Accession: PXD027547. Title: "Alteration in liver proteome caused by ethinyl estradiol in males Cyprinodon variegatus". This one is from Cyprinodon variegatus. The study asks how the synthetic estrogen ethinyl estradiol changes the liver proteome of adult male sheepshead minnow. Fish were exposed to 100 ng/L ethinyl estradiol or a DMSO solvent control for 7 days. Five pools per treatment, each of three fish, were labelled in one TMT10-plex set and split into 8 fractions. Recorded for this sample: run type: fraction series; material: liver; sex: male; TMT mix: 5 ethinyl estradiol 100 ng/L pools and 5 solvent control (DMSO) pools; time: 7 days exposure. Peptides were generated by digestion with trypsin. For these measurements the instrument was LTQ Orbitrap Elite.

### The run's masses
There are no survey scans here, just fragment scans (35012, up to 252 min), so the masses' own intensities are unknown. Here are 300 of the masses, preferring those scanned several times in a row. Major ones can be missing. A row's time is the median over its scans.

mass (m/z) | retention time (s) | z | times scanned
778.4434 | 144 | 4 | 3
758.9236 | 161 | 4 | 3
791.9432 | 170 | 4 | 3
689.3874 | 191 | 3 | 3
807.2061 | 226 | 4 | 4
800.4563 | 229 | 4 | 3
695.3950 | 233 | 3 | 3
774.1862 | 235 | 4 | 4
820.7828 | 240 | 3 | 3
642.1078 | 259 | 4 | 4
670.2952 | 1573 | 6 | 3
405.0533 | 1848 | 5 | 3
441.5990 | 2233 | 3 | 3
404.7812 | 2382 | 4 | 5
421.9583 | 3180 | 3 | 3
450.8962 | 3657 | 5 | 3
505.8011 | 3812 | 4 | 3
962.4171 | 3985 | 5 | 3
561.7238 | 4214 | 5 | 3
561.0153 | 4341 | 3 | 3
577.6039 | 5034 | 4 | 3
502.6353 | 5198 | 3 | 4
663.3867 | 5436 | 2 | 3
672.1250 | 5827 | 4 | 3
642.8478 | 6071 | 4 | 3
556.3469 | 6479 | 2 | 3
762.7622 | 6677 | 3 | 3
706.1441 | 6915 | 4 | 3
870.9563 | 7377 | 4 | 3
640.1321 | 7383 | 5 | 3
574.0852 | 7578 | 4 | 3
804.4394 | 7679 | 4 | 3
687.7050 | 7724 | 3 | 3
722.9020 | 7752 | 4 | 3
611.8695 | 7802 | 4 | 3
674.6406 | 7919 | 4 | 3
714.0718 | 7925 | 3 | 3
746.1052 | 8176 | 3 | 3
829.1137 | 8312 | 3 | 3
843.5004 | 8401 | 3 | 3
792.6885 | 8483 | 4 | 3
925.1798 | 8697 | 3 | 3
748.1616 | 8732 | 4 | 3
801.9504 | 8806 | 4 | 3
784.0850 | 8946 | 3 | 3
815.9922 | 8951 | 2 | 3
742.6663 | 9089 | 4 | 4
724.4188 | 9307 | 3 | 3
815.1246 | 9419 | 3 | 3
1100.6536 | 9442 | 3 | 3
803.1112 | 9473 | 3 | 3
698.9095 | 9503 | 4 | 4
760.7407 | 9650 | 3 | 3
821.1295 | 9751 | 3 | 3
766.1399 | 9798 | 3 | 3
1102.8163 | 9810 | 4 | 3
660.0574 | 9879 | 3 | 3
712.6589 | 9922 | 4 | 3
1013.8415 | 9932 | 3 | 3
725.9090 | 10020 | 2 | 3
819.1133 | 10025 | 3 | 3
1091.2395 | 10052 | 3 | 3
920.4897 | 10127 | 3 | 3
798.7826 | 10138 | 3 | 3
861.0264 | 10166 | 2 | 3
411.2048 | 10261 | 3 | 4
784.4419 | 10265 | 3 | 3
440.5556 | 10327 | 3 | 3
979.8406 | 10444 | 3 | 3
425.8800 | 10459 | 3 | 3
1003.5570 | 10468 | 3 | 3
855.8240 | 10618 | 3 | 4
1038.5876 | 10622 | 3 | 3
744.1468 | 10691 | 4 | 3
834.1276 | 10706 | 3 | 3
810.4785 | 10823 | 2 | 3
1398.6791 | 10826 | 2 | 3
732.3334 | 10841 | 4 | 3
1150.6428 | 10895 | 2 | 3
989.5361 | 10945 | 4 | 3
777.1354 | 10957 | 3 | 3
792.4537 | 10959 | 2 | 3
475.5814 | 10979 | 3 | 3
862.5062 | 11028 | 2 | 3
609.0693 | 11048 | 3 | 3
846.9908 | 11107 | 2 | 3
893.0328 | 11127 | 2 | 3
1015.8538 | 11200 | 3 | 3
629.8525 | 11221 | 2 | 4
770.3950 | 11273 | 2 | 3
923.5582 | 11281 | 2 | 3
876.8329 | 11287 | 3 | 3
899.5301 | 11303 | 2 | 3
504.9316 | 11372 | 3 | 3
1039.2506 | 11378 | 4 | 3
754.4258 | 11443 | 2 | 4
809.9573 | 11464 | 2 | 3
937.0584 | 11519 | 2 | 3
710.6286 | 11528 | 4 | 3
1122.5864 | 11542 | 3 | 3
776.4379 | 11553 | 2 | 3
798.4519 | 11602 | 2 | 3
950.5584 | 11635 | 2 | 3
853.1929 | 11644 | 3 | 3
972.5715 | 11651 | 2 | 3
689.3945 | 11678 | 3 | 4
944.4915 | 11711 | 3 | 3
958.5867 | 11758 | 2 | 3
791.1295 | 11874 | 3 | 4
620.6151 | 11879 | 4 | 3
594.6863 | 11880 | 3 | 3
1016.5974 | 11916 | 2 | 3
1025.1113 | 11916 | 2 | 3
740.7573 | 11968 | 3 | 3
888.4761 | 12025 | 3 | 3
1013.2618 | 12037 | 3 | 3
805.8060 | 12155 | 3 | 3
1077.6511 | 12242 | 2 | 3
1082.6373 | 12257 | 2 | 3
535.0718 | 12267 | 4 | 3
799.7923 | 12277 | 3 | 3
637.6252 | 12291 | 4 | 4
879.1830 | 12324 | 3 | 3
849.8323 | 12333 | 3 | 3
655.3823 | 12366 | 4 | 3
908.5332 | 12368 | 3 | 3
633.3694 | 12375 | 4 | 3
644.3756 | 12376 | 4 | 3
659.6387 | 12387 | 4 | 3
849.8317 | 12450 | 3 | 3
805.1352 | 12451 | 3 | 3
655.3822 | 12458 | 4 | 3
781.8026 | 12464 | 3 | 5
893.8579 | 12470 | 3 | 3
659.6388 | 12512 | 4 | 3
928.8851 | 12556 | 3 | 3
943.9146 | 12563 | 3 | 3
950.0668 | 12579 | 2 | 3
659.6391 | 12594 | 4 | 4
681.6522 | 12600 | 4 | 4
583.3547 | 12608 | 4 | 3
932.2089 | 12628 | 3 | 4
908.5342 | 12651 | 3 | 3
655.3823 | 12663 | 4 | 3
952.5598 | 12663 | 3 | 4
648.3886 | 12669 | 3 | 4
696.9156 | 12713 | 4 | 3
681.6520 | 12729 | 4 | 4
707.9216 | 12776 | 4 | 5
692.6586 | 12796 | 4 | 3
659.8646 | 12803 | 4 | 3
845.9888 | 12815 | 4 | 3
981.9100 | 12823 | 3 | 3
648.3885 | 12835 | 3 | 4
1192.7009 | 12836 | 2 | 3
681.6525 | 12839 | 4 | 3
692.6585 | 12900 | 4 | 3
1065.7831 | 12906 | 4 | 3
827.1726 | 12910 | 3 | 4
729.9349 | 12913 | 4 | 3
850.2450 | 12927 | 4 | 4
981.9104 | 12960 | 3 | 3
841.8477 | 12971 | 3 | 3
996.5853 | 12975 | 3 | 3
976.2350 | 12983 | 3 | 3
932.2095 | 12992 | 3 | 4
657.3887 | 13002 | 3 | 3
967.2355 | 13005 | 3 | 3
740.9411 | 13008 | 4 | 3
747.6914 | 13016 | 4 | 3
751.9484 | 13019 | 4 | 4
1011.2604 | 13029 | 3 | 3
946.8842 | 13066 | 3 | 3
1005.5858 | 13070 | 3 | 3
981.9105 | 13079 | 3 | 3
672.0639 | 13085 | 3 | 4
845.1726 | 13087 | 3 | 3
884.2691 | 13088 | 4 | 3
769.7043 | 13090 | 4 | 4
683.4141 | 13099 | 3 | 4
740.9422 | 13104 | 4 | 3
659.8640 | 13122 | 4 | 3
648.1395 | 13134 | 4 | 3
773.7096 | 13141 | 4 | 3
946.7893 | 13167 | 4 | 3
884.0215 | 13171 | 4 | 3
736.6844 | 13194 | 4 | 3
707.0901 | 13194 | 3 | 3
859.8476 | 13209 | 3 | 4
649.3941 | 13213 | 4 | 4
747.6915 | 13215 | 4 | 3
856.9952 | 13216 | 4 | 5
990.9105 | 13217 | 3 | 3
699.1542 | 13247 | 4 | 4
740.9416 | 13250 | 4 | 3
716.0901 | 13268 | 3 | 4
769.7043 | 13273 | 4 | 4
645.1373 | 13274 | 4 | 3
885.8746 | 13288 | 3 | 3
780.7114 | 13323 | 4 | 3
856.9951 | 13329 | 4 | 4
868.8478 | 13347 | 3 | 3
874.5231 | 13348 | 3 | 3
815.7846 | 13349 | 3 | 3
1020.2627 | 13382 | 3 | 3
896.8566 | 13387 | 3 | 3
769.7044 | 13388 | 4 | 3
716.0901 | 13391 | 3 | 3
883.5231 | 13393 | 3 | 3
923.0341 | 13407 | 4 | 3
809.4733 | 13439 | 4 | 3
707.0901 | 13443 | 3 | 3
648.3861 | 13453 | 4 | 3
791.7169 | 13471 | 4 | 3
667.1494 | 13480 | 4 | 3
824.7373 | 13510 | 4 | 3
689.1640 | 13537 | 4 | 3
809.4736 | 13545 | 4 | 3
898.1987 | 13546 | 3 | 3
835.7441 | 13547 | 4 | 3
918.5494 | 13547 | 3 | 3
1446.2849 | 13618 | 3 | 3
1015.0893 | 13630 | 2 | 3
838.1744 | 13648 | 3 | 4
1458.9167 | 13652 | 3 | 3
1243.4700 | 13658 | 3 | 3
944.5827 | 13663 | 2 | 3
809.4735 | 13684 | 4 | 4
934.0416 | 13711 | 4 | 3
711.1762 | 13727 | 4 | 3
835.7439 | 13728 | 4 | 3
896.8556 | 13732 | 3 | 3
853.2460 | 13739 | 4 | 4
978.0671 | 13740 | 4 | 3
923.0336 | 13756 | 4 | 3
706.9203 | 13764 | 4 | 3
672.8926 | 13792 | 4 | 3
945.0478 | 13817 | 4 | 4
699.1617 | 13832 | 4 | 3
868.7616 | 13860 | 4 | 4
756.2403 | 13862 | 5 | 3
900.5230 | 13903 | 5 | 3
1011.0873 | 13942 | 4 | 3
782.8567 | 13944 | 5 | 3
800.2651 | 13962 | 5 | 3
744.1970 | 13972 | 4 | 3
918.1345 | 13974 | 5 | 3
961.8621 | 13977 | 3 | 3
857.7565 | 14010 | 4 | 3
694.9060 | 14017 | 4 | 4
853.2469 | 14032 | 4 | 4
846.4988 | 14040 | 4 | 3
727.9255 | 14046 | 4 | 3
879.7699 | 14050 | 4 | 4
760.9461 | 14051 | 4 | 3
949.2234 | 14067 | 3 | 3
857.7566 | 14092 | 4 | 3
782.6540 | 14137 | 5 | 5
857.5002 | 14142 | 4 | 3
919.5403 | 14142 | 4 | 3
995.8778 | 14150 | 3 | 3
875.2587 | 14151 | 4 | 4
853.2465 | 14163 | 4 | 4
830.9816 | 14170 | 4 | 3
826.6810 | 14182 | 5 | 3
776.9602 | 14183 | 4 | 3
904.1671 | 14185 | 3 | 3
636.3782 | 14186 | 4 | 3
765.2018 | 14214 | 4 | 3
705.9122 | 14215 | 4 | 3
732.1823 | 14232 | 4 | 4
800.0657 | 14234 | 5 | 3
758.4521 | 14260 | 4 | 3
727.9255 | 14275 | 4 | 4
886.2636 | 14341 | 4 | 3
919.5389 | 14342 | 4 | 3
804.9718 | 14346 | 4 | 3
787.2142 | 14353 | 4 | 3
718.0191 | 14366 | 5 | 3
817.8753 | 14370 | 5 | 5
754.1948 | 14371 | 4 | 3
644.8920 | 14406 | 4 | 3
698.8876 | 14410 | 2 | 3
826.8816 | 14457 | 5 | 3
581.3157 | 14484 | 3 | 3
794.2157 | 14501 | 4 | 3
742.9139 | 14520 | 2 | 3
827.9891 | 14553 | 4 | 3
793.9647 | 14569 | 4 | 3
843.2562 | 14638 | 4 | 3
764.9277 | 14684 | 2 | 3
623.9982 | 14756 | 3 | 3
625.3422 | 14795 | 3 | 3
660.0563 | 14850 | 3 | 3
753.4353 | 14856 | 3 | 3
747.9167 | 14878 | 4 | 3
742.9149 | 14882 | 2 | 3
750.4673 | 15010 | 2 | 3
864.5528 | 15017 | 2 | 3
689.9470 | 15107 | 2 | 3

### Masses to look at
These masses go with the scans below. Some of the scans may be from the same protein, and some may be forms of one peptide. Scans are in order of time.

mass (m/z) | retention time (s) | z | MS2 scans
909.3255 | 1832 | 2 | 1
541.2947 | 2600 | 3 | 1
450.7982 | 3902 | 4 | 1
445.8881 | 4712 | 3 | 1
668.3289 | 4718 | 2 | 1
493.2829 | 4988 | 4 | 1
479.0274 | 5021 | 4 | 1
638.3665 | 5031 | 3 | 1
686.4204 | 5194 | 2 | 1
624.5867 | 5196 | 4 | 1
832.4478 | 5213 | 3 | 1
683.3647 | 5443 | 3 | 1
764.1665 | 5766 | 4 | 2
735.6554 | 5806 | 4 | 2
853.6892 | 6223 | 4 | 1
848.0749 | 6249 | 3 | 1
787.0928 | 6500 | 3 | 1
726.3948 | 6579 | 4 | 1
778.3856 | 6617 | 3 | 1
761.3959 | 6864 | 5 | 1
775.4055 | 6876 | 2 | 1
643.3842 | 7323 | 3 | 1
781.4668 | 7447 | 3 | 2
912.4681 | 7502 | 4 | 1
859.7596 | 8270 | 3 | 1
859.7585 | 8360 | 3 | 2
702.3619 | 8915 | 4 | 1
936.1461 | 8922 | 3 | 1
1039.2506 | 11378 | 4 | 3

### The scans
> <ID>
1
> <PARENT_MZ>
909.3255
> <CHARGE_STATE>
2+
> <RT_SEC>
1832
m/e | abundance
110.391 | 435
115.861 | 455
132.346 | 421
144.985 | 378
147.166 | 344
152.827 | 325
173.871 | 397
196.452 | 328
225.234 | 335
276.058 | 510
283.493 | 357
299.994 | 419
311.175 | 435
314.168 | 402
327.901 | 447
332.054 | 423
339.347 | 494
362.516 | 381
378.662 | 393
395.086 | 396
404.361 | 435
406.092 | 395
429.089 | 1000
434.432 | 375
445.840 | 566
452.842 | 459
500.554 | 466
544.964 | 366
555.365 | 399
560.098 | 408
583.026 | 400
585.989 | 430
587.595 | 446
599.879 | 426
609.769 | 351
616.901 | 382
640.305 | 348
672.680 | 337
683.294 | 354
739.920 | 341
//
Best match: unknown

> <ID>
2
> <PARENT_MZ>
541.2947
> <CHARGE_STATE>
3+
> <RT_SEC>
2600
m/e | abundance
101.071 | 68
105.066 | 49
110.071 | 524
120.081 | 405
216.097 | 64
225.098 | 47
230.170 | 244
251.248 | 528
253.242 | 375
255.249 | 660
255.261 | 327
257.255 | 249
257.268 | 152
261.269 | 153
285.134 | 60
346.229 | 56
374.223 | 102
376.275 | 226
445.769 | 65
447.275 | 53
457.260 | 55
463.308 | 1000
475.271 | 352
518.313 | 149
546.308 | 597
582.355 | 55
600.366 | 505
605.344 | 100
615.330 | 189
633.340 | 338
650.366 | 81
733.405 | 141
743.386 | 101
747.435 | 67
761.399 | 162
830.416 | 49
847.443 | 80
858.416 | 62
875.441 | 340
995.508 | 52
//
Best match: [TMT6plex]-GSTASQNFHSK[TMT6plex]
Assignment confidence: very high
Fragment ions: 101.071 [imm Q], 110.071 [imm H], 120.081 [imm F], 216.097 [int SQ], 225.098 [int HS], 230.170 [tag ion], 285.134 [int FH], 346.229 [a2], 374.223 [b2], 376.275 [y1], 447.275 [a3], 457.260 [b3-H2O], 463.308 [y2], 475.271 [b3], 518.313 [a4], 546.308 [b4], 582.355 [y3-H2O], 600.366 [y3], 605.344 [a5], 615.330 [b5-H2O], 633.340 [b5], 733.405 [a6], 743.386 [b6-H2O], 747.435 [y4], 761.399 [b6], 847.443 [a7], 858.416 [b7-NH3], 875.441 [b7]

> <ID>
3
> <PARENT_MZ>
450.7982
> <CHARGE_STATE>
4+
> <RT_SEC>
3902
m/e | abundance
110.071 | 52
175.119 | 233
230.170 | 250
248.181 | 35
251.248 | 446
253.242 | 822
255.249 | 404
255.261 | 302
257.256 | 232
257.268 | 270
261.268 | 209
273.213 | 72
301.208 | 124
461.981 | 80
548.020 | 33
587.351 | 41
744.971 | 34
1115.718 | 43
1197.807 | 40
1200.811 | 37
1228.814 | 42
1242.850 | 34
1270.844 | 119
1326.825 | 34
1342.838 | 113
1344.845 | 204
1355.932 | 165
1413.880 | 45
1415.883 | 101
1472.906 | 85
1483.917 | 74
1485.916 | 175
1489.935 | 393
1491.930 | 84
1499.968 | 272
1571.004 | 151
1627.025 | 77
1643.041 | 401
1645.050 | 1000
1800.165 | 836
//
Best match: [TMT6plex]-APTK[TMT6plex]K[TMT6plex]GILER
Assignment confidence: high
Fragment ions: 175.119 [y1], 230.170 [tag ion], 273.213 [a1], 301.208 [b1], 461.981 [b7+++], 587.351 [y5], 1242.850 [a6], 1270.844 [b6], 1499.968 [y9], 1800.165 [p]

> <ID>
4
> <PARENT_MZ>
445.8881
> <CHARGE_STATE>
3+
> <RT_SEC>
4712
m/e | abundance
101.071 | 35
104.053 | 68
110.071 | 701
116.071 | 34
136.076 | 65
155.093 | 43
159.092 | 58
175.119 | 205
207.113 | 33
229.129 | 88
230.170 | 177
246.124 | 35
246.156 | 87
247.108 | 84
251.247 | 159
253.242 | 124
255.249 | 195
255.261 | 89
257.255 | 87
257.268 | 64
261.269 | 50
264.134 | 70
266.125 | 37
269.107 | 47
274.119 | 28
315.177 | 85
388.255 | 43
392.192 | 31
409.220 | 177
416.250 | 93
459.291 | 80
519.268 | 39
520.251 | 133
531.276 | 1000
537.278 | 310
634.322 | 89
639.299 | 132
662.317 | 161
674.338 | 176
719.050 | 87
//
Best match: [TMT6plex]-WDMHQYAR
Assignment confidence: very high
Fragment ions: 101.071 [imm Q], 104.053 [imm M], 110.071 [imm H], 136.076 [imm Y], 159.092 [imm W], 175.119 [y1], 229.129 [y2-NH3], 230.170 [tag ion], 246.156 [y2], 266.125 [int HQ], 269.107 [int MH], 388.255 [a1], 392.192 [y3-NH3], 409.220 [y3], 416.250 [b1], 519.268 [y4-H2O], 520.251 [y4-NH3], 531.276 [b2], 537.278 [y4], 634.322 [a3], 662.317 [b3], 674.338 [y5]

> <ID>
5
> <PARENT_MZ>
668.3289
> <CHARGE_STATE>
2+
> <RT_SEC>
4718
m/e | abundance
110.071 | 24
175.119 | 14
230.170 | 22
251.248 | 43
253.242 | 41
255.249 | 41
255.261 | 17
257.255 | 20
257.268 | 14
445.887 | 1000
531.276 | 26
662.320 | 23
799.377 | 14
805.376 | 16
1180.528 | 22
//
The same neutral mass as scan 4, in a different charge state and at about the same time. The peaks in common include that scan's b2, b3 and y1.
Best match: [TMT6plex]-WDMHQYAR
Assignment confidence: high
Fragment ions: 110.071 [imm H], 175.119 [y1], 230.170 [tag ion], 531.276 [b2], 662.320 [b3], 799.377 [b4], 805.376 [y6]

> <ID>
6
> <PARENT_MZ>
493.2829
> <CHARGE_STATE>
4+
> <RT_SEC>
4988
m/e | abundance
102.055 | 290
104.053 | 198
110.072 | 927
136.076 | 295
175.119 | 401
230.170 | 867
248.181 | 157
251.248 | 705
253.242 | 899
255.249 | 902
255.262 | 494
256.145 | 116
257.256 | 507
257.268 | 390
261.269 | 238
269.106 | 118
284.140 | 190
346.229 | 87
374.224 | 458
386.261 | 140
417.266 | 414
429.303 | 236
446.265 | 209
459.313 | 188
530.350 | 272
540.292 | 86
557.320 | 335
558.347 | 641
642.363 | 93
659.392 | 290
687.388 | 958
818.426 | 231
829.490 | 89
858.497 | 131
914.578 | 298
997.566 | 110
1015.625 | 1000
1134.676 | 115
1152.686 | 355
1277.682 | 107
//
Best match: [TMT6plex]-GSALEMHTK[TMT6plex]PWVR
Assignment confidence: very high
Fragment ions: 102.055 [imm E], 104.053 [imm M], 110.072 [imm H], 175.119 [y1], 230.170 [tag ion], 256.145 [int PW-CO], 269.106 [int MH], 284.140 [int PW], 346.229 [a2], 374.224 [b2], 417.266 [a3], 459.313 [int TK[TMT6plex]], 530.350 [a4], 540.292 [y4-NH3], 557.320 [y4], 558.347 [b4], 642.363 [y8++], 659.392 [a5], 687.388 [b5], 818.426 [b6], 914.578 [y5], 1015.625 [y6], 1134.676 [y7-H2O], 1152.686 [y7]

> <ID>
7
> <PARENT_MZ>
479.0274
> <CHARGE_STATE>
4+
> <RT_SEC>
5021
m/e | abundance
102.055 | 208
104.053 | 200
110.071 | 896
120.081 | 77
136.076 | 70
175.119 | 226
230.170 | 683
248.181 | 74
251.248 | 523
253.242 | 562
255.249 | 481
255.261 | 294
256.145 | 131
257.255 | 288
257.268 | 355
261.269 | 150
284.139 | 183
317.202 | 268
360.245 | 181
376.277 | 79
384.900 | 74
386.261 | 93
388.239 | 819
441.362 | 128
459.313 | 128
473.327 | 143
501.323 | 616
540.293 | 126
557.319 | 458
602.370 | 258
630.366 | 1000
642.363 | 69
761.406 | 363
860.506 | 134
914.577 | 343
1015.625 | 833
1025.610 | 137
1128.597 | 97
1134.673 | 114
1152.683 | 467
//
Relative to scan 6, this peptide measures about 57.02 Da lighter. Recurring here: scan 6's y1, y4, y5, y6, y7 and y8++. Shifted by that mass: scan 6's b2 to 317.202 (b1 here), b4 to 501.323 (b3 here), b5 to 630.366 (b4 here), b6 to 761.406 (b5 here).
Best match: [TMT6plex]-SALEMHTK[TMT6plex]PWVR
Assignment confidence: very high
Fragment ions: 102.055 [imm E], 104.053 [imm M], 110.071 [imm H], 175.119 [y1], 230.170 [tag ion], 256.145 [int PW-CO], 284.139 [int PW], 317.202 [b1], 360.245 [a2], 384.900 [y7+++], 388.239 [b2], 459.313 [int TK[TMT6plex]], 473.327 [a3], 501.323 [b3], 540.293 [y4-NH3], 557.319 [y4], 602.370 [a4], 630.366 [b4], 642.363 [y8++], 761.406 [b5], 914.577 [y5], 1015.625 [y6], 1134.673 [y7-H2O], 1152.683 [y7]

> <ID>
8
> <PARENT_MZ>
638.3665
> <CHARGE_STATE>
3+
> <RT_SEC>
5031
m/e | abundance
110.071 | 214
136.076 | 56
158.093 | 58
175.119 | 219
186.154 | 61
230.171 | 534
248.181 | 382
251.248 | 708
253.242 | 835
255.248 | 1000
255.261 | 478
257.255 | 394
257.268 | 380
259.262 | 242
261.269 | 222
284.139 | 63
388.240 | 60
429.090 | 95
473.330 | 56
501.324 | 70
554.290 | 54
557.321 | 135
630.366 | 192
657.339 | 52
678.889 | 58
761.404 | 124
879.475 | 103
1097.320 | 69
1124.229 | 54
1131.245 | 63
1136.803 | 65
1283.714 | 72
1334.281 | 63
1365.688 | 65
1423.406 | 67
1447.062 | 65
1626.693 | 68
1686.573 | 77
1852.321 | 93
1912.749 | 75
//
Same neutral mass as scan 7, in a different charge state and at about the same time. The peaks in common include that scan's b2, b3, b4, b5, y1 and y4.
Best match: [TMT6plex]-SALEMHTK[TMT6plex]PWVR
Assignment confidence: very high
Fragment ions: 110.071 [imm H], 158.093 [y1-NH3], 175.119 [y1], 230.171 [tag ion], 388.240 [b2], 473.330 [a3], 501.324 [b3], 557.321 [y4], 630.366 [b4], 678.889 [b8++], 761.404 [b5], 1283.714 [y8]

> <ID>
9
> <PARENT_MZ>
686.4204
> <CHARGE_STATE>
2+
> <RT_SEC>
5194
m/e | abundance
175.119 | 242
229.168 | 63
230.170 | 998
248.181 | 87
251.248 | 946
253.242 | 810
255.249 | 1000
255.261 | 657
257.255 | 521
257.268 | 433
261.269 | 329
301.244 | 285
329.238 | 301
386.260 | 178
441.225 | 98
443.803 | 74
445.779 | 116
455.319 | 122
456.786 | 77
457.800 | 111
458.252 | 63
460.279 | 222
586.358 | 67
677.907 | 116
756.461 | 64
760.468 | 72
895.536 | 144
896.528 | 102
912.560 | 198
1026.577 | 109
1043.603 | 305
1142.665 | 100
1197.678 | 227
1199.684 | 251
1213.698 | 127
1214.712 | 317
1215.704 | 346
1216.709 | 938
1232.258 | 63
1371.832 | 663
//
Best match: [TMT6plex]-VMPK[TMT6plex]PWR
Assignment confidence: low
Fragment ions: 175.119 [y1], 230.170 [tag ion], 301.244 [a1], 329.238 [b1], 441.225 [y3-NH3], 456.786 [y5++], 457.800 [b4++], 458.252 [y3], 460.279 [b2], 677.907 [p-NH3++], 895.536 [y5-NH3], 912.560 [y5], 1026.577 [y6-NH3], 1043.603 [y6], 1371.832 [p]

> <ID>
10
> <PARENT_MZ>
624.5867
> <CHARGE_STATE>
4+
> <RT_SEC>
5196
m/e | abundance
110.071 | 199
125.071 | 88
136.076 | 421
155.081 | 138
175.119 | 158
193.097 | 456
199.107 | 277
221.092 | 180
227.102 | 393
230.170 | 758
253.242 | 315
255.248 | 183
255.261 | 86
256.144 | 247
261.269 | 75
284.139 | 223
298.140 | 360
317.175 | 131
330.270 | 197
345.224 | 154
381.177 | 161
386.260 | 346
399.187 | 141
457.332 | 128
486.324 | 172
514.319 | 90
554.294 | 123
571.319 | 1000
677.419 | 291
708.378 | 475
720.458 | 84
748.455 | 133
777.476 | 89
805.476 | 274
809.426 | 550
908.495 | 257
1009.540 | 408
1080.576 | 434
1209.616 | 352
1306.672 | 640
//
Best match: GYVK[TMT6plex]AGPWTPEATVTHPEAVR
Assignment confidence: very high
Fragment ions: 110.071 [imm H], 136.076 [imm Y], 155.081 [int GP], 175.119 [y1], 193.097 [a2], 199.107 [int TP], 221.092 [b2], 227.102 [int PE], 230.170 [tag ion], 256.144 [int PW-CO], 284.139 [int PW], 298.140 [int PEA], 345.224 [y3], 399.187 [int TPEA], 457.332 [int VK[TMT6plex]], 486.324 [int K[TMT6plex]AG], 554.294 [y5-NH3], 571.319 [y5], 677.419 [b4], 708.378 [y6], 720.458 [a5], 748.455 [b5], 777.476 [a6], 805.476 [b6], 809.426 [y7], 908.495 [y8], 1009.540 [y9], 1080.576 [y10], 1209.616 [y11], 1306.672 [y12]

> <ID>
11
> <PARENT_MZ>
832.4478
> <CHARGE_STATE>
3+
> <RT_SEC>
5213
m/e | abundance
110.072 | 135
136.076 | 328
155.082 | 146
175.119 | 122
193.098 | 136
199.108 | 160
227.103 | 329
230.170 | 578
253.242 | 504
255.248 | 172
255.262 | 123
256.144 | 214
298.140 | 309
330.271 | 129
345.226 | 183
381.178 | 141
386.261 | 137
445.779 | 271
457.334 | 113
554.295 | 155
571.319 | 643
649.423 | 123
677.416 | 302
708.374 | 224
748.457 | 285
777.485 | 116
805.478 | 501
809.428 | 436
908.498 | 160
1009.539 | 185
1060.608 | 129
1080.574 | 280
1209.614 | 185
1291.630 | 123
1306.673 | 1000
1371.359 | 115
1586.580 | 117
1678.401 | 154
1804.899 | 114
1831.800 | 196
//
The same neutral mass as scan 10, in a different charge state and at about the same time. Shared peaks include that scan's y5, y6, y7, y8, y9, y10, y11 and y12.
Best match: GYVK[TMT6plex]AGPWTPEATVTHPEAVR
Assignment confidence: very high
Fragment ions: 110.072 [imm H], 136.076 [imm Y], 155.082 [int GP], 175.119 [y1], 193.098 [a2], 199.108 [int TP], 227.103 [int PE], 230.170 [tag ion], 298.140 [int PEA], 345.226 [y3], 457.334 [int VK[TMT6plex]], 554.295 [y5-NH3], 571.319 [y5], 649.423 [a4], 677.416 [b4], 708.374 [y6], 748.457 [b5], 777.485 [a6], 805.478 [b6], 809.428 [y7], 908.498 [y8], 1009.539 [y9], 1080.574 [y10], 1209.614 [y11], 1306.673 [y12]

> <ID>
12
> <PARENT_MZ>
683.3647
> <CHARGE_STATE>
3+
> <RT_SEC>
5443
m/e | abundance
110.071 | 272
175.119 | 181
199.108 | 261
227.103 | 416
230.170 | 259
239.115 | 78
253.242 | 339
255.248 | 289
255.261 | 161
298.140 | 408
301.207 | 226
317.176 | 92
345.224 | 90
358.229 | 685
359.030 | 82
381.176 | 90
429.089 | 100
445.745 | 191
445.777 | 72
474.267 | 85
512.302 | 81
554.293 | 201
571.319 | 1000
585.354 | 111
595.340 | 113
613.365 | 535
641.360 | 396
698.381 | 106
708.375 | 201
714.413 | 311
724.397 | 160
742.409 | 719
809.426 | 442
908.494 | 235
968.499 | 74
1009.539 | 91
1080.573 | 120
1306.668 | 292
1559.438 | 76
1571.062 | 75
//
Compared with scan 10, the neutral mass is about 447.25 Da lighter. Shared peaks include scan 10's y3, y5, y6, y7, y8, y9, y10 and y12. Shifted by that mass: scan 10's b5 to 301.207 (b1 here), b6 to 358.229 (b2 here).
Best match: [TMT6plex]-AGPWTPEATVTHPEAVR
Assignment confidence: very high
Fragment ions: 110.071 [imm H], 175.119 [y1], 199.108 [int TP], 227.103 [int PE], 230.170 [tag ion], 239.115 [int TH], 298.140 [int PEA], 301.207 [b1], 345.224 [y3], 358.229 [b2], 445.745 [y8-H2O++], 474.267 [y4], 554.293 [y5-NH3], 571.319 [y5], 613.365 [a4], 641.360 [b4], 708.375 [y6], 714.413 [a5], 724.397 [b5-H2O], 742.409 [b5], 809.426 [y7], 908.494 [y8], 968.499 [b7], 1009.539 [y9], 1080.573 [y10], 1306.668 [y12]

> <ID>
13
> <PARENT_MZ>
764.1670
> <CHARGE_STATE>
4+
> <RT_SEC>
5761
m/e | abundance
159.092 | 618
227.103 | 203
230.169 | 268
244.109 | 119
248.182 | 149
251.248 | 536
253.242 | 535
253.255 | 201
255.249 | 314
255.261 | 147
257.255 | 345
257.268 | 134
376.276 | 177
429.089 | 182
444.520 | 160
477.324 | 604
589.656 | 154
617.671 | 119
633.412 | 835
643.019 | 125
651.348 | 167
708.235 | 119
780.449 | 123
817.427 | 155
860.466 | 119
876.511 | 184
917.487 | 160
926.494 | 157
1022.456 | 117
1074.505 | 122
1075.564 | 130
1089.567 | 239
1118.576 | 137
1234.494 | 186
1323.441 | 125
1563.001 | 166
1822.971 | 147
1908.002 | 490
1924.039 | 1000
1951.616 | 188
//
Best match: [TMT6plex]-NIRPASGRPQC[Carbamidomethyl]PSLSTPEGWGVTK[TMT6plex]
Assignment confidence: high
Fragment ions: 159.092 [imm W], 230.169 [tag ion], 376.276 [y1], 477.324 [y2], 617.671 [b15+++], 633.412 [y4], 651.348 [b16+++], 817.427 [b13-NH3++], 876.511 [y6], 917.487 [b15-NH3++], 1089.567 [b18++]

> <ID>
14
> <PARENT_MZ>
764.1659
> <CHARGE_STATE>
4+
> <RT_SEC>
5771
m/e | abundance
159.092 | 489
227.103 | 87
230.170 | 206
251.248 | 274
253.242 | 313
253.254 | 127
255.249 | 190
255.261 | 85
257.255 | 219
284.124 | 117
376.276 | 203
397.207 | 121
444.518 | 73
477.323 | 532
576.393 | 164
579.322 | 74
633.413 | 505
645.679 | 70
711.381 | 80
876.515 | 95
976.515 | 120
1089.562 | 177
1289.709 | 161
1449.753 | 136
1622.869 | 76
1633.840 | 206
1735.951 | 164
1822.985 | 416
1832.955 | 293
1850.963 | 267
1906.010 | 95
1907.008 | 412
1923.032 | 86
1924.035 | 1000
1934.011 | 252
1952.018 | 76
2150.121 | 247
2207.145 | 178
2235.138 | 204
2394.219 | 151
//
The same precursor as scan 13 and at about the same time. Shared peaks include scan 13's b18++, y1, y2, y4 and y6.
Best match: [TMT6plex]-NIRPASGRPQC[Carbamidomethyl]PSLSTPEGWGVTK[TMT6plex]
Assignment confidence: high
Fragment ions: 159.092 [imm W], 227.103 [int PE], 230.170 [tag ion], 284.124 [int PEG], 376.276 [y1], 477.323 [y2], 576.393 [y3], 633.413 [y4], 876.515 [y6], 976.515 [b16++], 1089.562 [b18++], 1289.709 [b10-NH3], 1449.753 [b11-NH3], 1633.840 [b13-NH3], 1822.985 [a15], 1832.955 [b15-H2O], 1850.963 [b15], 1924.035 [a16], 1934.011 [b16-H2O], 1952.018 [b16], 2207.145 [a19], 2235.138 [b19]

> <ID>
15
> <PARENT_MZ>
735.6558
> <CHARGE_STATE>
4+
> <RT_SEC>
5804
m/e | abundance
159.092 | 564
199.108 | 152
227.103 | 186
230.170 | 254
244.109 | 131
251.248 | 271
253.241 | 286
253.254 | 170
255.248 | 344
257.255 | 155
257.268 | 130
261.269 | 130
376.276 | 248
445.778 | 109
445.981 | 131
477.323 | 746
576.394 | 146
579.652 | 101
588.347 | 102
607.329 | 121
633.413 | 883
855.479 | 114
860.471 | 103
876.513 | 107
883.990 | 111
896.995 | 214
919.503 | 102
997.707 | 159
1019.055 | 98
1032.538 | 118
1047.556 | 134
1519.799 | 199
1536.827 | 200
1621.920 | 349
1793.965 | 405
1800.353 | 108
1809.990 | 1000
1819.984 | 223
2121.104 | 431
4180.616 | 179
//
Relative to scan 14, this peptide measures about 114.04 Da lighter. The peaks in common include scan 14's y1, y2, y3, y4 and y6. Moved by the same mass, divided by the ion's charge: that scan's b16++ to 919.503 (b15++ here), b18++ to 1032.538 (b17++ here), b19 to 2121.104 (b18 here).
Best match: [TMT6plex]-IRPASGRPQC[Carbamidomethyl]PSLSTPEGWGVTK[TMT6plex]
Assignment confidence: high
Fragment ions: 159.092 [imm W], 199.108 [int TP], 227.103 [int PE], 230.170 [tag ion], 244.109 [int GW], 376.276 [y1], 477.323 [y2], 576.394 [y3], 579.652 [b14+++], 588.347 [b9-NH3++], 633.413 [y4], 876.513 [y6], 919.503 [b15++], 1032.538 [b17++], 1519.799 [b12-NH3], 1536.827 [b12], 1819.984 [b15-H2O], 2121.104 [b18]

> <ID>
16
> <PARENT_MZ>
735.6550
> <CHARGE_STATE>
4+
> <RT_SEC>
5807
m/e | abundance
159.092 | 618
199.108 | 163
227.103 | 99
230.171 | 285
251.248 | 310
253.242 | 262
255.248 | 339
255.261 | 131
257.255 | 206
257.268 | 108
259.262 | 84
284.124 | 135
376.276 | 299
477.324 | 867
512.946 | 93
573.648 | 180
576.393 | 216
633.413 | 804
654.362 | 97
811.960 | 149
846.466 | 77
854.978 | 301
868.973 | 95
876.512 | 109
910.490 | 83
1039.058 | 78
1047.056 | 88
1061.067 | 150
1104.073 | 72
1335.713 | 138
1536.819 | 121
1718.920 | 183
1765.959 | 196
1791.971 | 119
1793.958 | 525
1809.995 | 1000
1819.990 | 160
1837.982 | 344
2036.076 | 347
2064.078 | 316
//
Same precursor as scan 15 and at about the same time. Recurring here: that scan's b12, y1, y2, y3, y4 and y6.
Best match: [TMT6plex]-IRPASGRPQC[Carbamidomethyl]PSLSTPEGWGVTK[TMT6plex]
Assignment confidence: high
Fragment ions: 159.092 [imm W], 199.108 [int TP], 227.103 [int PE], 230.171 [tag ion], 284.124 [int PEG], 376.276 [y1], 477.324 [y2], 512.946 [b12+++], 576.393 [y3], 633.413 [y4], 868.973 [b14++], 876.512 [y6], 910.490 [b15-H2O++], 1061.067 [b18++], 1335.713 [b10-NH3], 1536.819 [b12], 1718.920 [b14-H2O], 1809.995 [a15], 1819.990 [b15-H2O], 1837.982 [b15], 2036.076 [a17], 2064.078 [b17]

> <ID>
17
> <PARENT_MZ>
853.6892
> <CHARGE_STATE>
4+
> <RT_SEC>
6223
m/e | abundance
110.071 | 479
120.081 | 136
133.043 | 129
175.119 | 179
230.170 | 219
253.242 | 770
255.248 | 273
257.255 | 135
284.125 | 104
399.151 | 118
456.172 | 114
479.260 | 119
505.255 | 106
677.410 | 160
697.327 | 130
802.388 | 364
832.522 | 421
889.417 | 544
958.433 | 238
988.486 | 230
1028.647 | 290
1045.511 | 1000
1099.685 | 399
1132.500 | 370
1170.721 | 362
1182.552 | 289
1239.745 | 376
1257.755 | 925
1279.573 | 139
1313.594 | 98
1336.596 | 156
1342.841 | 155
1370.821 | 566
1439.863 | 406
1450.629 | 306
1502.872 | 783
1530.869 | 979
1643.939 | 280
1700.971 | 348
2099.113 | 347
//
Best match: [TMT6plex]-TSGK[TMT6plex]PVAASLC[Carbamidomethyl]IGPEGDMHGVSPAEC[Carbamidomethyl]AVR
Assignment confidence: very high
Fragment ions: 110.071 [imm H], 133.043 [imm C(cam)], 175.119 [y1], 230.170 [tag ion], 284.125 [int GPE], 399.151 [int PEGD], 505.255 [y4], 677.410 [b10-NH3++], 802.388 [y7], 832.522 [b4], 889.417 [y8], 988.486 [y9], 1028.647 [b6], 1045.511 [y10], 1099.685 [b7], 1170.721 [b8], 1239.745 [b9-H2O], 1257.755 [b9], 1313.594 [y12], 1502.872 [a11], 1530.869 [b11], 1643.939 [b12], 1700.971 [b13], 2099.113 [b17]

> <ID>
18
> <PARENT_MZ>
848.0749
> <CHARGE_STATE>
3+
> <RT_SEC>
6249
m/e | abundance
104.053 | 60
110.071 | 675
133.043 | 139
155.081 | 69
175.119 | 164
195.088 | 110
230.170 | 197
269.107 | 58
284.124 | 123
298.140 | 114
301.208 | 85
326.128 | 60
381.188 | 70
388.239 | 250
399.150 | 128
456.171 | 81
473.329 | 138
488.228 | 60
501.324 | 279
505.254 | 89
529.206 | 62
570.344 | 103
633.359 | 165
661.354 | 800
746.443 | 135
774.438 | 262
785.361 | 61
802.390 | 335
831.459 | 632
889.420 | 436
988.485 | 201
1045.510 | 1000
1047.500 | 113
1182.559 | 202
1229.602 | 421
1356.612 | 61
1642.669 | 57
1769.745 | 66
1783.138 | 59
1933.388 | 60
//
Relative to scan 17, this peptide measures about 869.52 Da lighter. Recurring here: that scan's y1, y4, y7, y8, y9 and y10. Shifted by that mass: that scan's b9 to 388.239 (b2 here), b11 to 661.354 (b4 here), b13 to 831.459 (b6 here), b17 to 1229.602 (b10 here).
Best match: [TMT6plex]-ASLC[Carbamidomethyl]IGPEGDMHGVSPAEC[Carbamidomethyl]AVR
Assignment confidence: very high
Fragment ions: 104.053 [imm M], 110.071 [imm H], 133.043 [imm C(cam)], 155.081 [int GP], 175.119 [y1], 195.088 [int HG], 230.170 [tag ion], 269.107 [int MH], 284.124 [int GPE], 298.140 [int PAE], 301.208 [b1], 326.128 [int MHG], 381.188 [int HGVS], 388.239 [b2], 399.150 [int PEGD], 473.329 [a3], 488.228 [y4-NH3], 501.324 [b3], 505.254 [y4], 529.206 [int PAEC[Carbamidomethyl]A], 633.359 [a4], 661.354 [b4], 746.443 [a5], 774.438 [b5], 785.361 [y7-NH3], 802.390 [y7], 831.459 [b6], 889.420 [y8], 988.485 [y9], 1045.510 [y10], 1182.559 [y11], 1229.602 [b10]

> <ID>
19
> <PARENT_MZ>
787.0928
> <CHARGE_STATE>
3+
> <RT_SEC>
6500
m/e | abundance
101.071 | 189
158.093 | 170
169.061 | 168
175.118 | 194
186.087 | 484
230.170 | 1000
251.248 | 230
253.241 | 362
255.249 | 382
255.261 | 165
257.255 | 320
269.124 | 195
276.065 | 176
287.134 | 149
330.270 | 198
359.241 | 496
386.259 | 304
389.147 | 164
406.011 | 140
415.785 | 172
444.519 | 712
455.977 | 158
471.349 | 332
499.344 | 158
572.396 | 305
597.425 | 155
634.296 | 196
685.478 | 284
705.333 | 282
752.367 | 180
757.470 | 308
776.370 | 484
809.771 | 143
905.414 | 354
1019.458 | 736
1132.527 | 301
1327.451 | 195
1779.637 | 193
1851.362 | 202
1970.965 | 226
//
Best match: GQTLK[TMT6plex]LTGAQINEAAC[Carbamidomethyl]DLAR
Assignment confidence: very high
Fragment ions: 101.071 [imm Q], 158.093 [a2], 169.061 [b2-NH3], 175.118 [y1], 186.087 [b2], 230.170 [tag ion], 269.124 [b3-H2O], 287.134 [b3], 359.241 [y3], 389.147 [int C[Carbamidomethyl]DL], 572.396 [int TLK[TMT6plex]], 634.296 [y5], 685.478 [int TLK[TMT6plex]L], 705.333 [y6], 757.470 [b5], 776.370 [y7], 905.414 [y8], 1019.458 [y9]

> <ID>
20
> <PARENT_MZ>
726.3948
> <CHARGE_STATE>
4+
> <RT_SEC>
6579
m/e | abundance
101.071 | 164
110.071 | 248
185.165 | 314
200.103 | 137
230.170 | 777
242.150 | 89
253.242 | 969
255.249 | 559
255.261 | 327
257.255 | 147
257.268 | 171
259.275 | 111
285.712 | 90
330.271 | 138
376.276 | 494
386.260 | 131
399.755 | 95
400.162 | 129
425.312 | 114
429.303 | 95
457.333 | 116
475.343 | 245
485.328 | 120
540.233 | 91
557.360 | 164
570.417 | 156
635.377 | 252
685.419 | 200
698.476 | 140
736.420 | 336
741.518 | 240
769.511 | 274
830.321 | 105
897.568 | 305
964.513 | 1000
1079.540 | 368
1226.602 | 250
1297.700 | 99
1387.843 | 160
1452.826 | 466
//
Best match: LVK[TMT6plex]AGAQIVGVNC[Carbamidomethyl]HFDPMTC[Carbamidomethyl]VK[TMT6plex]
Assignment confidence: very high
Fragment ions: 101.071 [imm Q], 110.071 [imm H], 185.165 [a2], 200.103 [int AQ], 230.170 [tag ion], 242.150 [int QI], 285.712 [b3++], 376.276 [y1], 400.162 [int HFD], 429.303 [int K[TMT6plex]A], 457.333 [y2-H2O], 475.343 [y2], 557.360 [int K[TMT6plex]AGA], 570.417 [b3], 635.377 [y3], 698.476 [b5], 736.420 [y4], 741.518 [a6], 769.511 [b6], 897.568 [b7], 964.513 [y6], 1079.540 [y7], 1226.602 [y8]

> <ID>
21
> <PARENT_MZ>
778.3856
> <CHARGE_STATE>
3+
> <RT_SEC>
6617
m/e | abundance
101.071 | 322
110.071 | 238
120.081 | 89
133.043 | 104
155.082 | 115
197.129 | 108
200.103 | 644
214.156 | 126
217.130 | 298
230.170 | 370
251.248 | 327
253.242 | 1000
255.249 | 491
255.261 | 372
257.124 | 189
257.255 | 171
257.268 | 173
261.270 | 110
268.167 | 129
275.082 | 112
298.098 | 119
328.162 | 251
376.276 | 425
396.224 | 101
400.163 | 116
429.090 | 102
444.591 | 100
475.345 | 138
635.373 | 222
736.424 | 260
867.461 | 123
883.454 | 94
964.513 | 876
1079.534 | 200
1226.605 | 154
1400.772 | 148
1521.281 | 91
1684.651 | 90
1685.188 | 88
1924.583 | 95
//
Against scan 20, this peptide measures about 569.42 Da lighter. Shared peaks include that scan's y1, y2, y3, y4, y6, y7 and y8. Moved by the same mass: scan 20's b7 to 328.162 (b4 here).
Best match: AGAQIVGVNC[Carbamidomethyl]HFDPMTC[Carbamidomethyl]VK[TMT6plex]
Assignment confidence: very high
Fragment ions: 101.071 [a2], 110.071 [imm H], 120.081 [imm F], 133.043 [imm C(cam)], 200.103 [b3], 230.170 [tag ion], 257.124 [int GAQ], 275.082 [int NC[Carbamidomethyl]], 298.098 [int C[Carbamidomethyl]H], 328.162 [b4], 376.276 [y1], 400.163 [int HFD], 475.345 [y2], 635.373 [y3], 736.424 [y4], 867.461 [y5], 964.513 [y6], 1079.534 [y7], 1226.605 [y8]

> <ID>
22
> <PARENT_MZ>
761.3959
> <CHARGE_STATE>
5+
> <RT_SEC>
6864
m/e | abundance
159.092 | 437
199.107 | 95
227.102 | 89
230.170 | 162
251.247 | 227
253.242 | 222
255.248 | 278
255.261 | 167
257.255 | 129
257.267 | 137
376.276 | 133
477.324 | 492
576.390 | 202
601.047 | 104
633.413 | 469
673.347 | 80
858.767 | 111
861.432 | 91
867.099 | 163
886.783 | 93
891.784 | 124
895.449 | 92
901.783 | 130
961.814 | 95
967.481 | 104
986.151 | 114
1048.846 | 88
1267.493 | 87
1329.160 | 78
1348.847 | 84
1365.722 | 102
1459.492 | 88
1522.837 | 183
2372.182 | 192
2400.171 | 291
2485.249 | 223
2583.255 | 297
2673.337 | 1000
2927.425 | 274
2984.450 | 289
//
Compared with scan 13, the neutral mass is about 749.30 Da heavier. Recurring here: that scan's y1, y2 and y4.
Best match: [TMT6plex]-RDYWENIRPASGRPQC[Carbamidomethyl]PSLSTPEGWGVTK[TMT6plex]
Assignment confidence: high
Fragment ions: 159.092 [imm W], 230.170 [tag ion], 376.276 [y1], 477.324 [y2], 576.390 [y3], 633.413 [y4], 673.347 [b8-NH3++], 2372.182 [a18], 2400.171 [b18], 2583.255 [b20-NH3], 2927.425 [b23], 2984.450 [b24]

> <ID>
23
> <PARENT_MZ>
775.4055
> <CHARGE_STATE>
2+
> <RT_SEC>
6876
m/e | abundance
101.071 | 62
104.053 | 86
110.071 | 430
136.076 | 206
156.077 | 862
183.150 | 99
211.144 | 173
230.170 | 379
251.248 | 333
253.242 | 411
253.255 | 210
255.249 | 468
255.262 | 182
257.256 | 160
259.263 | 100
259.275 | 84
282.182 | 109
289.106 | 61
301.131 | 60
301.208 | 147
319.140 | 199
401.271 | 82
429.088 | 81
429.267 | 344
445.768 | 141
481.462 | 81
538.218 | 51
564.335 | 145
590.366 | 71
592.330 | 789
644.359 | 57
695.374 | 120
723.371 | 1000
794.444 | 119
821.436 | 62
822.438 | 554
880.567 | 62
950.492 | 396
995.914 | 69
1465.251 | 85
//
Best match: [TMT6plex]-AQYMVQPLAYH
Assignment confidence: very high
Fragment ions: 101.071 [imm Q], 104.053 [imm M], 110.071 [imm H], 136.076 [imm Y], 156.077 [y1], 183.150 [int PL-CO], 211.144 [int PL], 230.170 [tag ion], 282.182 [int PLA], 301.131 [y2-H2O], 301.208 [b1], 319.140 [y2], 401.271 [a2], 429.267 [b2], 564.335 [a3], 592.330 [b3], 695.374 [a4], 723.371 [b4], 794.444 [a5], 822.438 [b5], 950.492 [b6]

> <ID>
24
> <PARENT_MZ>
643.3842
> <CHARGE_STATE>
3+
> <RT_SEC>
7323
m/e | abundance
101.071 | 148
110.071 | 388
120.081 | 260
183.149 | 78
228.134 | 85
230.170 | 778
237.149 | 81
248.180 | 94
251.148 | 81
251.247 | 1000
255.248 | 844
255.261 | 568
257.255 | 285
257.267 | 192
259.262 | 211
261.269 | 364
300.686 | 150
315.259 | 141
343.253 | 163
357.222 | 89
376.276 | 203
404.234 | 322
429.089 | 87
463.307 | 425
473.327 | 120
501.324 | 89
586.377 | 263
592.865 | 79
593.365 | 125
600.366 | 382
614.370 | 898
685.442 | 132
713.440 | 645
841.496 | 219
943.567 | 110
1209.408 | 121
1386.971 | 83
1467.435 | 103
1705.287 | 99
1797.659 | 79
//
Best match: [TMT6plex]-SSPLVQFNLLHSK[TMT6plex]
Assignment confidence: very high
Fragment ions: 101.071 [imm Q], 110.071 [imm H], 120.081 [imm F], 230.170 [tag ion], 300.686 [y3++], 376.276 [y1], 404.234 [b2], 463.307 [y2], 586.377 [a4], 600.366 [y3], 614.370 [b4], 685.442 [a5], 713.440 [b5], 841.496 [b6]

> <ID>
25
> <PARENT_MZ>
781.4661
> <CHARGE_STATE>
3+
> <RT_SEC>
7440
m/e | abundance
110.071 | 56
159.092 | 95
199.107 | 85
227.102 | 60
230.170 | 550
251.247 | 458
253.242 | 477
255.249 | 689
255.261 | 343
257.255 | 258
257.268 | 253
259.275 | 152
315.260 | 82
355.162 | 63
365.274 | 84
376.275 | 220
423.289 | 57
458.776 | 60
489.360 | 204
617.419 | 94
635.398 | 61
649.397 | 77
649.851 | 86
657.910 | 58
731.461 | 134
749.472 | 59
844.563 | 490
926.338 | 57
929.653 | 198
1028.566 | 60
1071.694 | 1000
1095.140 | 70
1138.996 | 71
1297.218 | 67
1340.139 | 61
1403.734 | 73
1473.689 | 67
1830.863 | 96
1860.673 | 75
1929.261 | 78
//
Best match: [TMT6plex]-K[TMT6plex]GISLNPEQWNQLK[TMT6plex]
Assignment confidence: very high
Fragment ions: 159.092 [imm W], 230.170 [tag ion], 355.162 [int PEQ], 376.275 [y1], 489.360 [y2], 617.419 [y3], 649.397 [b8++], 731.461 [y4], 844.563 [b4], 1028.566 [y6-NH3], 1071.694 [b6]

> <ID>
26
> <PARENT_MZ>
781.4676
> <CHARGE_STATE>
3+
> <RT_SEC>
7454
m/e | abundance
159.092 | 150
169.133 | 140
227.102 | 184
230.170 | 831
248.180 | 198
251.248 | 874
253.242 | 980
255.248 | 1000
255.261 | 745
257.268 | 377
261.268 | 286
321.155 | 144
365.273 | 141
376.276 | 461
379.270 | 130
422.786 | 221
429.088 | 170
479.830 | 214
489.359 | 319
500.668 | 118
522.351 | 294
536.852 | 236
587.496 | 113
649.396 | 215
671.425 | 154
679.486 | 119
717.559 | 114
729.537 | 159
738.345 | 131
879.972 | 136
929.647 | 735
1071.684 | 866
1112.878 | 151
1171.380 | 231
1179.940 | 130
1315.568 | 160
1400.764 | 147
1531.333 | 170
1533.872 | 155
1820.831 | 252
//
The same precursor as scan 25 and at about the same time. Shared peaks include scan 25's b6, b8++, y1 and y2.
Best match: [TMT6plex]-K[TMT6plex]GISLNPEQWNQLK[TMT6plex]
Assignment confidence: high
Fragment ions: 159.092 [imm W], 230.170 [tag ion], 376.276 [y1], 379.270 [b3++], 422.786 [b4++], 489.359 [y2], 649.396 [b8++], 729.537 [a3], 1071.684 [b6]

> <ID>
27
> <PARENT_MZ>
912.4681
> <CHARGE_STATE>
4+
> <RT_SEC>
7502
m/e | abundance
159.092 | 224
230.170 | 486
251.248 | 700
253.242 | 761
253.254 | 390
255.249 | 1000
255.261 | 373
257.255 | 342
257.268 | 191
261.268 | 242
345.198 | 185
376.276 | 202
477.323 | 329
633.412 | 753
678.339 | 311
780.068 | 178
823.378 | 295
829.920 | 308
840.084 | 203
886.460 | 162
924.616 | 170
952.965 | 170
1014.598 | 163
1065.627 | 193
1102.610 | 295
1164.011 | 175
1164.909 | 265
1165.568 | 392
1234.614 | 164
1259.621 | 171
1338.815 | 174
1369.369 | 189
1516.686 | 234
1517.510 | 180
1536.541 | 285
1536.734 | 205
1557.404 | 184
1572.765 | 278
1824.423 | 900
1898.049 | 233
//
Compared with scan 22, this peptide measures about 156.10 Da lighter. The peaks in common include scan 22's y1, y2 and y4.
Best match: [TMT6plex]-DYWENIRPASGRPQC[Carbamidomethyl]PSLSTPEGWGVTK[TMT6plex]
Assignment confidence: high
Fragment ions: 159.092 [imm W], 230.170 [tag ion], 345.198 [b1], 376.276 [y1], 477.323 [y2], 633.412 [y4], 823.378 [b4], 886.460 [b13++], 1102.610 [y8]

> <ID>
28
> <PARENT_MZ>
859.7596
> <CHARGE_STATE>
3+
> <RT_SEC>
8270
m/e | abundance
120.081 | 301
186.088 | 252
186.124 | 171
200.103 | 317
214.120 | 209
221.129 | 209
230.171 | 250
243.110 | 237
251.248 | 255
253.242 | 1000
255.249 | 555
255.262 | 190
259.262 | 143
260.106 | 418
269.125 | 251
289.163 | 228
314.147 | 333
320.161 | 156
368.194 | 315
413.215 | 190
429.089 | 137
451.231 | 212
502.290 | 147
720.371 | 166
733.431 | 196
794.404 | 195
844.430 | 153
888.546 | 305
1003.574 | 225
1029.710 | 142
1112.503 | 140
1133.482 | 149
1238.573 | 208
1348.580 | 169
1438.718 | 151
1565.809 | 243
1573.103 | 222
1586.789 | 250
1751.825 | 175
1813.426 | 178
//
Best match: AGANVMQAFTFYASDDK[TMT6plex]LENR
Assignment confidence: high
Fragment ions: 120.081 [imm F], 200.103 [b3], 230.171 [tag ion], 243.110 [int GAN], 289.163 [y2], 314.147 [b4], 320.161 [int AFT], 413.215 [b5], 502.290 [y6++], 720.371 [y10++], 844.430 [y12++], 888.546 [y5], 1003.574 [y6]

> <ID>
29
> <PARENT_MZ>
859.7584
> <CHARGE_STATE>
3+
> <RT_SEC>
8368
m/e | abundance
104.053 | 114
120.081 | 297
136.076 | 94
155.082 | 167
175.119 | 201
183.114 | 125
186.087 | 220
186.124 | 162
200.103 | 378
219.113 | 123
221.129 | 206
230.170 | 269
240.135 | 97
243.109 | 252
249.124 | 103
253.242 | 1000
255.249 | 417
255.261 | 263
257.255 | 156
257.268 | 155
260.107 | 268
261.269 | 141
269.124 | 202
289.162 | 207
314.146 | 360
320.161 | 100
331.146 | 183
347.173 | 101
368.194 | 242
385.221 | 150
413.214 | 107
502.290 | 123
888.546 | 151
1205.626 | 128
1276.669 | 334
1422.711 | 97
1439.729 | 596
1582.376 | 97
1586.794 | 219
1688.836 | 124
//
The same precursor as scan 28, but 2 min later. Recurring here: that scan's b3, b4, b5, y2, y5 and y6++.
Best match: AGANVMQAFTFYASDDK[TMT6plex]LENR
Assignment confidence: very high
Fragment ions: 104.053 [imm M], 120.081 [imm F], 136.076 [imm Y], 175.119 [y1], 200.103 [b3], 230.170 [tag ion], 243.109 [int GAN], 289.162 [y2], 314.146 [b4], 320.161 [int AFT], 331.146 [int MQA], 347.173 [int QAF], 385.221 [a5], 413.214 [b5], 502.290 [y6++], 888.546 [y5], 1205.626 [y8], 1276.669 [y9], 1422.711 [y10-NH3], 1439.729 [y10], 1586.794 [y11]

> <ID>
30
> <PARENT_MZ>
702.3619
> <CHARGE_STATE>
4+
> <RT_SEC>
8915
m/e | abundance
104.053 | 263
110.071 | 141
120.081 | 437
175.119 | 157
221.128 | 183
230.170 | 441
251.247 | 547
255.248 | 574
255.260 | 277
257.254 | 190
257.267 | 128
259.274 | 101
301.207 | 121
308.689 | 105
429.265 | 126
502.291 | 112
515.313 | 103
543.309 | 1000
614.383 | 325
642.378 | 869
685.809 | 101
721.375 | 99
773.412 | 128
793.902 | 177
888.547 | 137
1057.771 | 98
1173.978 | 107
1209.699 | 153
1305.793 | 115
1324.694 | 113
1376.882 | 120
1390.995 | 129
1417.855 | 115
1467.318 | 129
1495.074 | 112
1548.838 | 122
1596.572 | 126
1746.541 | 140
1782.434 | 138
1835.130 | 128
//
Relative to scan 28, the neutral mass is about 229.16 Da heavier. Shared peaks include scan 28's y5 and y6++. Moved by the same mass: that scan's b3 to 429.265, b4 to 543.309, b5 to 642.378.
Best match: [TMT6plex]-AGANVMQAFTFYASDDK[TMT6plex]LENR
Assignment confidence: high
Fragment ions: 104.053 [imm M], 120.081 [imm F], 175.119 [y1], 230.170 [tag ion], 301.207 [b1], 429.265 [b3], 502.291 [y6++], 515.313 [a4], 543.309 [b4], 614.383 [a5], 642.378 [b5], 773.412 [b6], 793.902 [y11++], 888.547 [y5]

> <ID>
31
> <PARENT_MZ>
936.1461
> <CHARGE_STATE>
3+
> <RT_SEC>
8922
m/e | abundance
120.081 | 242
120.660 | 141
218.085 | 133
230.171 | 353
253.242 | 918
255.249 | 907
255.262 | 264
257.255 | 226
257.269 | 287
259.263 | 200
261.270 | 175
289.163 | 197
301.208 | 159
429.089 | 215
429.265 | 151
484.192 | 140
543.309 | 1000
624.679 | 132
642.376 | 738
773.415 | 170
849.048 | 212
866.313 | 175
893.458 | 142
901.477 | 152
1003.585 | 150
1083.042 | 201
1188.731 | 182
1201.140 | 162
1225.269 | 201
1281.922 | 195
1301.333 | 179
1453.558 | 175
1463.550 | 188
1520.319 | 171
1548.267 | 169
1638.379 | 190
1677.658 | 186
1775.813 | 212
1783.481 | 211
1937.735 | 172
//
Same neutral mass as scan 30, in a different charge state and at about the same time. Recurring here: that scan's b1, b3, b4, b5 and b6.
Best match: [TMT6plex]-AGANVMQAFTFYASDDK[TMT6plex]LENR
Assignment confidence: high
Fragment ions: 120.081 [imm F], 230.171 [tag ion], 289.163 [y2], 301.208 [b1], 429.265 [b3], 543.309 [b4], 642.376 [b5], 773.415 [b6], 901.477 [b7], 1003.585 [y6], 1083.042 [y16++]

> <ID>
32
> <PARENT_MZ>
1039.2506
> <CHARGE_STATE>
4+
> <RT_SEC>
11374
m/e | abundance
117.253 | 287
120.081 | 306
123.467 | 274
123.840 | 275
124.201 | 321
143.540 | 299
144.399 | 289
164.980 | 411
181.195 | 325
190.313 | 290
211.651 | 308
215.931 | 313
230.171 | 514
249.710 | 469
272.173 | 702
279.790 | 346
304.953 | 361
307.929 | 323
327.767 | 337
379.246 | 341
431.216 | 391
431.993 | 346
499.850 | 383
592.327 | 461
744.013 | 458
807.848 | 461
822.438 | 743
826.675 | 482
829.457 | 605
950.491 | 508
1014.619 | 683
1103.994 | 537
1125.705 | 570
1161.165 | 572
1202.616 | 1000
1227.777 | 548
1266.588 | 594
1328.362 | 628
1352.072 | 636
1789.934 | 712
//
Compared with scan 23, the neutral mass is about 2604.18 Da heavier. Shared peaks include scan 23's b3, b5 and b6.
Best match: [TMT6plex]-AQYMVQPLAYHTPDC[Carbamidomethyl]NC[Carbamidomethyl]QGFIDLPEFPFALEPR
Assignment confidence: low
Fragment ions: 120.081 [imm F], 230.171 [tag ion], 272.173 [y2], 592.327 [b3], 822.438 [b5], 829.457 [y7], 950.491 [b6], 1202.616 [y10]

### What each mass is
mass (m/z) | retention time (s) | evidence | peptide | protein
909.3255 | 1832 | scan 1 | unknown | -
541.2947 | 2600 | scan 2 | [TMT6plex]-GSTASQNFHSK[TMT6plex] | Cytochrome c oxidase subunit 7B, mitochondrial (A0A3Q2CFT4)
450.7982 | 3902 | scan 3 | [TMT6plex]-APTK[TMT6plex]K[TMT6plex]GILER | Betaine--homocysteine S-methyltransferase 1-like (A0A3Q2CU16)
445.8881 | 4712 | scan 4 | [TMT6plex]-WDMHQYAR | Betaine--homocysteine S-methyltransferase 1-like (A0A3Q2CU16)
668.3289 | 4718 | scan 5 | [TMT6plex]-WDMHQYAR | Betaine--homocysteine S-methyltransferase 1-like (A0A3Q2CU16)
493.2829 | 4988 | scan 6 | [TMT6plex]-GSALEMHTK[TMT6plex]PWVR | Betaine--homocysteine S-methyltransferase 1-like (A0A3Q2CU16)
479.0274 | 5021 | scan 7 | [TMT6plex]-SALEMHTK[TMT6plex]PWVR | Betaine--homocysteine S-methyltransferase 1-like (A0A3Q2CU16)
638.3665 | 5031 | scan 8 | [TMT6plex]-SALEMHTK[TMT6plex]PWVR | Betaine--homocysteine S-methyltransferase 1-like (A0A3Q2CU16)
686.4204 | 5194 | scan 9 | [TMT6plex]-VMPK[TMT6plex]PWR (uncertain) | Cytochrome c oxidase subunit 7B, mitochondrial (A0A3Q2CFT4), if the peptide is right
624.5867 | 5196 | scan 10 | GYVK[TMT6plex]AGPWTPEATVTHPEAVR | Betaine--homocysteine S-methyltransferase 1-like (A0A3Q2CU16)
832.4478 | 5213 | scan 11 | GYVK[TMT6plex]AGPWTPEATVTHPEAVR | Betaine--homocysteine S-methyltransferase 1-like (A0A3Q2CU16)
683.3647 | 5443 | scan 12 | [TMT6plex]-AGPWTPEATVTHPEAVR | Betaine--homocysteine S-methyltransferase 1-like (A0A3Q2CU16)
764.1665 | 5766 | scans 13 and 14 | [TMT6plex]-NIRPASGRPQC[Carbamidomethyl]PSLSTPEGWGVTK[TMT6plex] | Betaine--homocysteine S-methyltransferase 1-like (A0A3Q2CU16)
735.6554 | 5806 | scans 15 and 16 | [TMT6plex]-IRPASGRPQC[Carbamidomethyl]PSLSTPEGWGVTK[TMT6plex] | Betaine--homocysteine S-methyltransferase 1-like (A0A3Q2CU16)
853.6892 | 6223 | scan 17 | [TMT6plex]-TSGK[TMT6plex]PVAASLC[Carbamidomethyl]IGPEGDMHGVSPAEC[Carbamidomethyl]AVR | Betaine--homocysteine S-methyltransferase 1-like (A0A3Q2CU16)
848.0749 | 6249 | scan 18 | [TMT6plex]-ASLC[Carbamidomethyl]IGPEGDMHGVSPAEC[Carbamidomethyl]AVR | Betaine--homocysteine S-methyltransferase 1-like (A0A3Q2CU16)
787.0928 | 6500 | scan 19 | GQTLK[TMT6plex]LTGAQINEAAC[Carbamidomethyl]DLAR | Betaine--homocysteine S-methyltransferase 1-like (A0A3Q2CU16)
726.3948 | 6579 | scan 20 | LVK[TMT6plex]AGAQIVGVNC[Carbamidomethyl]HFDPMTC[Carbamidomethyl]VK[TMT6plex] | Betaine--homocysteine S-methyltransferase 1-like (A0A3Q2CU16)
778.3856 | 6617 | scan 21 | AGAQIVGVNC[Carbamidomethyl]HFDPMTC[Carbamidomethyl]VK[TMT6plex] | Betaine--homocysteine S-methyltransferase 1-like (A0A3Q2CU16)
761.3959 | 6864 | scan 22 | [TMT6plex]-RDYWENIRPASGRPQC[Carbamidomethyl]PSLSTPEGWGVTK[TMT6plex] | Betaine--homocysteine S-methyltransferase 1-like (A0A3Q2CU16)
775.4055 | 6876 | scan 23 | [TMT6plex]-AQYMVQPLAYH | Betaine--homocysteine S-methyltransferase 1-like (A0A3Q2CU16)
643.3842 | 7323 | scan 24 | [TMT6plex]-SSPLVQFNLLHSK[TMT6plex] | AP-2 complex subunit alpha (A0A3Q2DQA5)
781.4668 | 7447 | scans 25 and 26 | [TMT6plex]-K[TMT6plex]GISLNPEQWNQLK[TMT6plex] | Activated RNA polymerase II transcriptional coactivator p15 (A0A3Q2GQN5)
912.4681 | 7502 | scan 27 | [TMT6plex]-DYWENIRPASGRPQC[Carbamidomethyl]PSLSTPEGWGVTK[TMT6plex] | Betaine--homocysteine S-methyltransferase 1-like (A0A3Q2CU16)
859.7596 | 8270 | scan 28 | AGANVMQAFTFYASDDK[TMT6plex]LENR | Betaine--homocysteine S-methyltransferase 1-like (A0A3Q2CU16)
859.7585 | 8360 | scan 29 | AGANVMQAFTFYASDDK[TMT6plex]LENR | Betaine--homocysteine S-methyltransferase 1-like (A0A3Q2CU16)
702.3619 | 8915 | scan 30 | [TMT6plex]-AGANVMQAFTFYASDDK[TMT6plex]LENR | Betaine--homocysteine S-methyltransferase 1-like (A0A3Q2CU16)
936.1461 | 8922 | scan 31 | [TMT6plex]-AGANVMQAFTFYASDDK[TMT6plex]LENR | Betaine--homocysteine S-methyltransferase 1-like (A0A3Q2CU16)
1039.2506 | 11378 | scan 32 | [TMT6plex]-AQYMVQPLAYHTPDC[Carbamidomethyl]NC[Carbamidomethyl]QGFIDLPEFPFALEPR (uncertain) | Betaine--homocysteine S-methyltransferase 1-like (A0A3Q2CU16), if the peptide is right

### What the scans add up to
- Scans 3, 4, 5, 6, 7, 8, 10, 11, 12, 13, 14, 15, 16, 17, 18, 19, 20, 21, 22, 23, 27, 28, 29, 30 and 31: 17 peptides of Betaine--homocysteine S-methyltransferase 1-like (A0A3Q2CU16). These scans cover residues 2-11, 32-52, 61-101, 166-216, 232-242, 269-276, 322-334 and 339-367 of its 398 residues. Scan 32 may belong here too.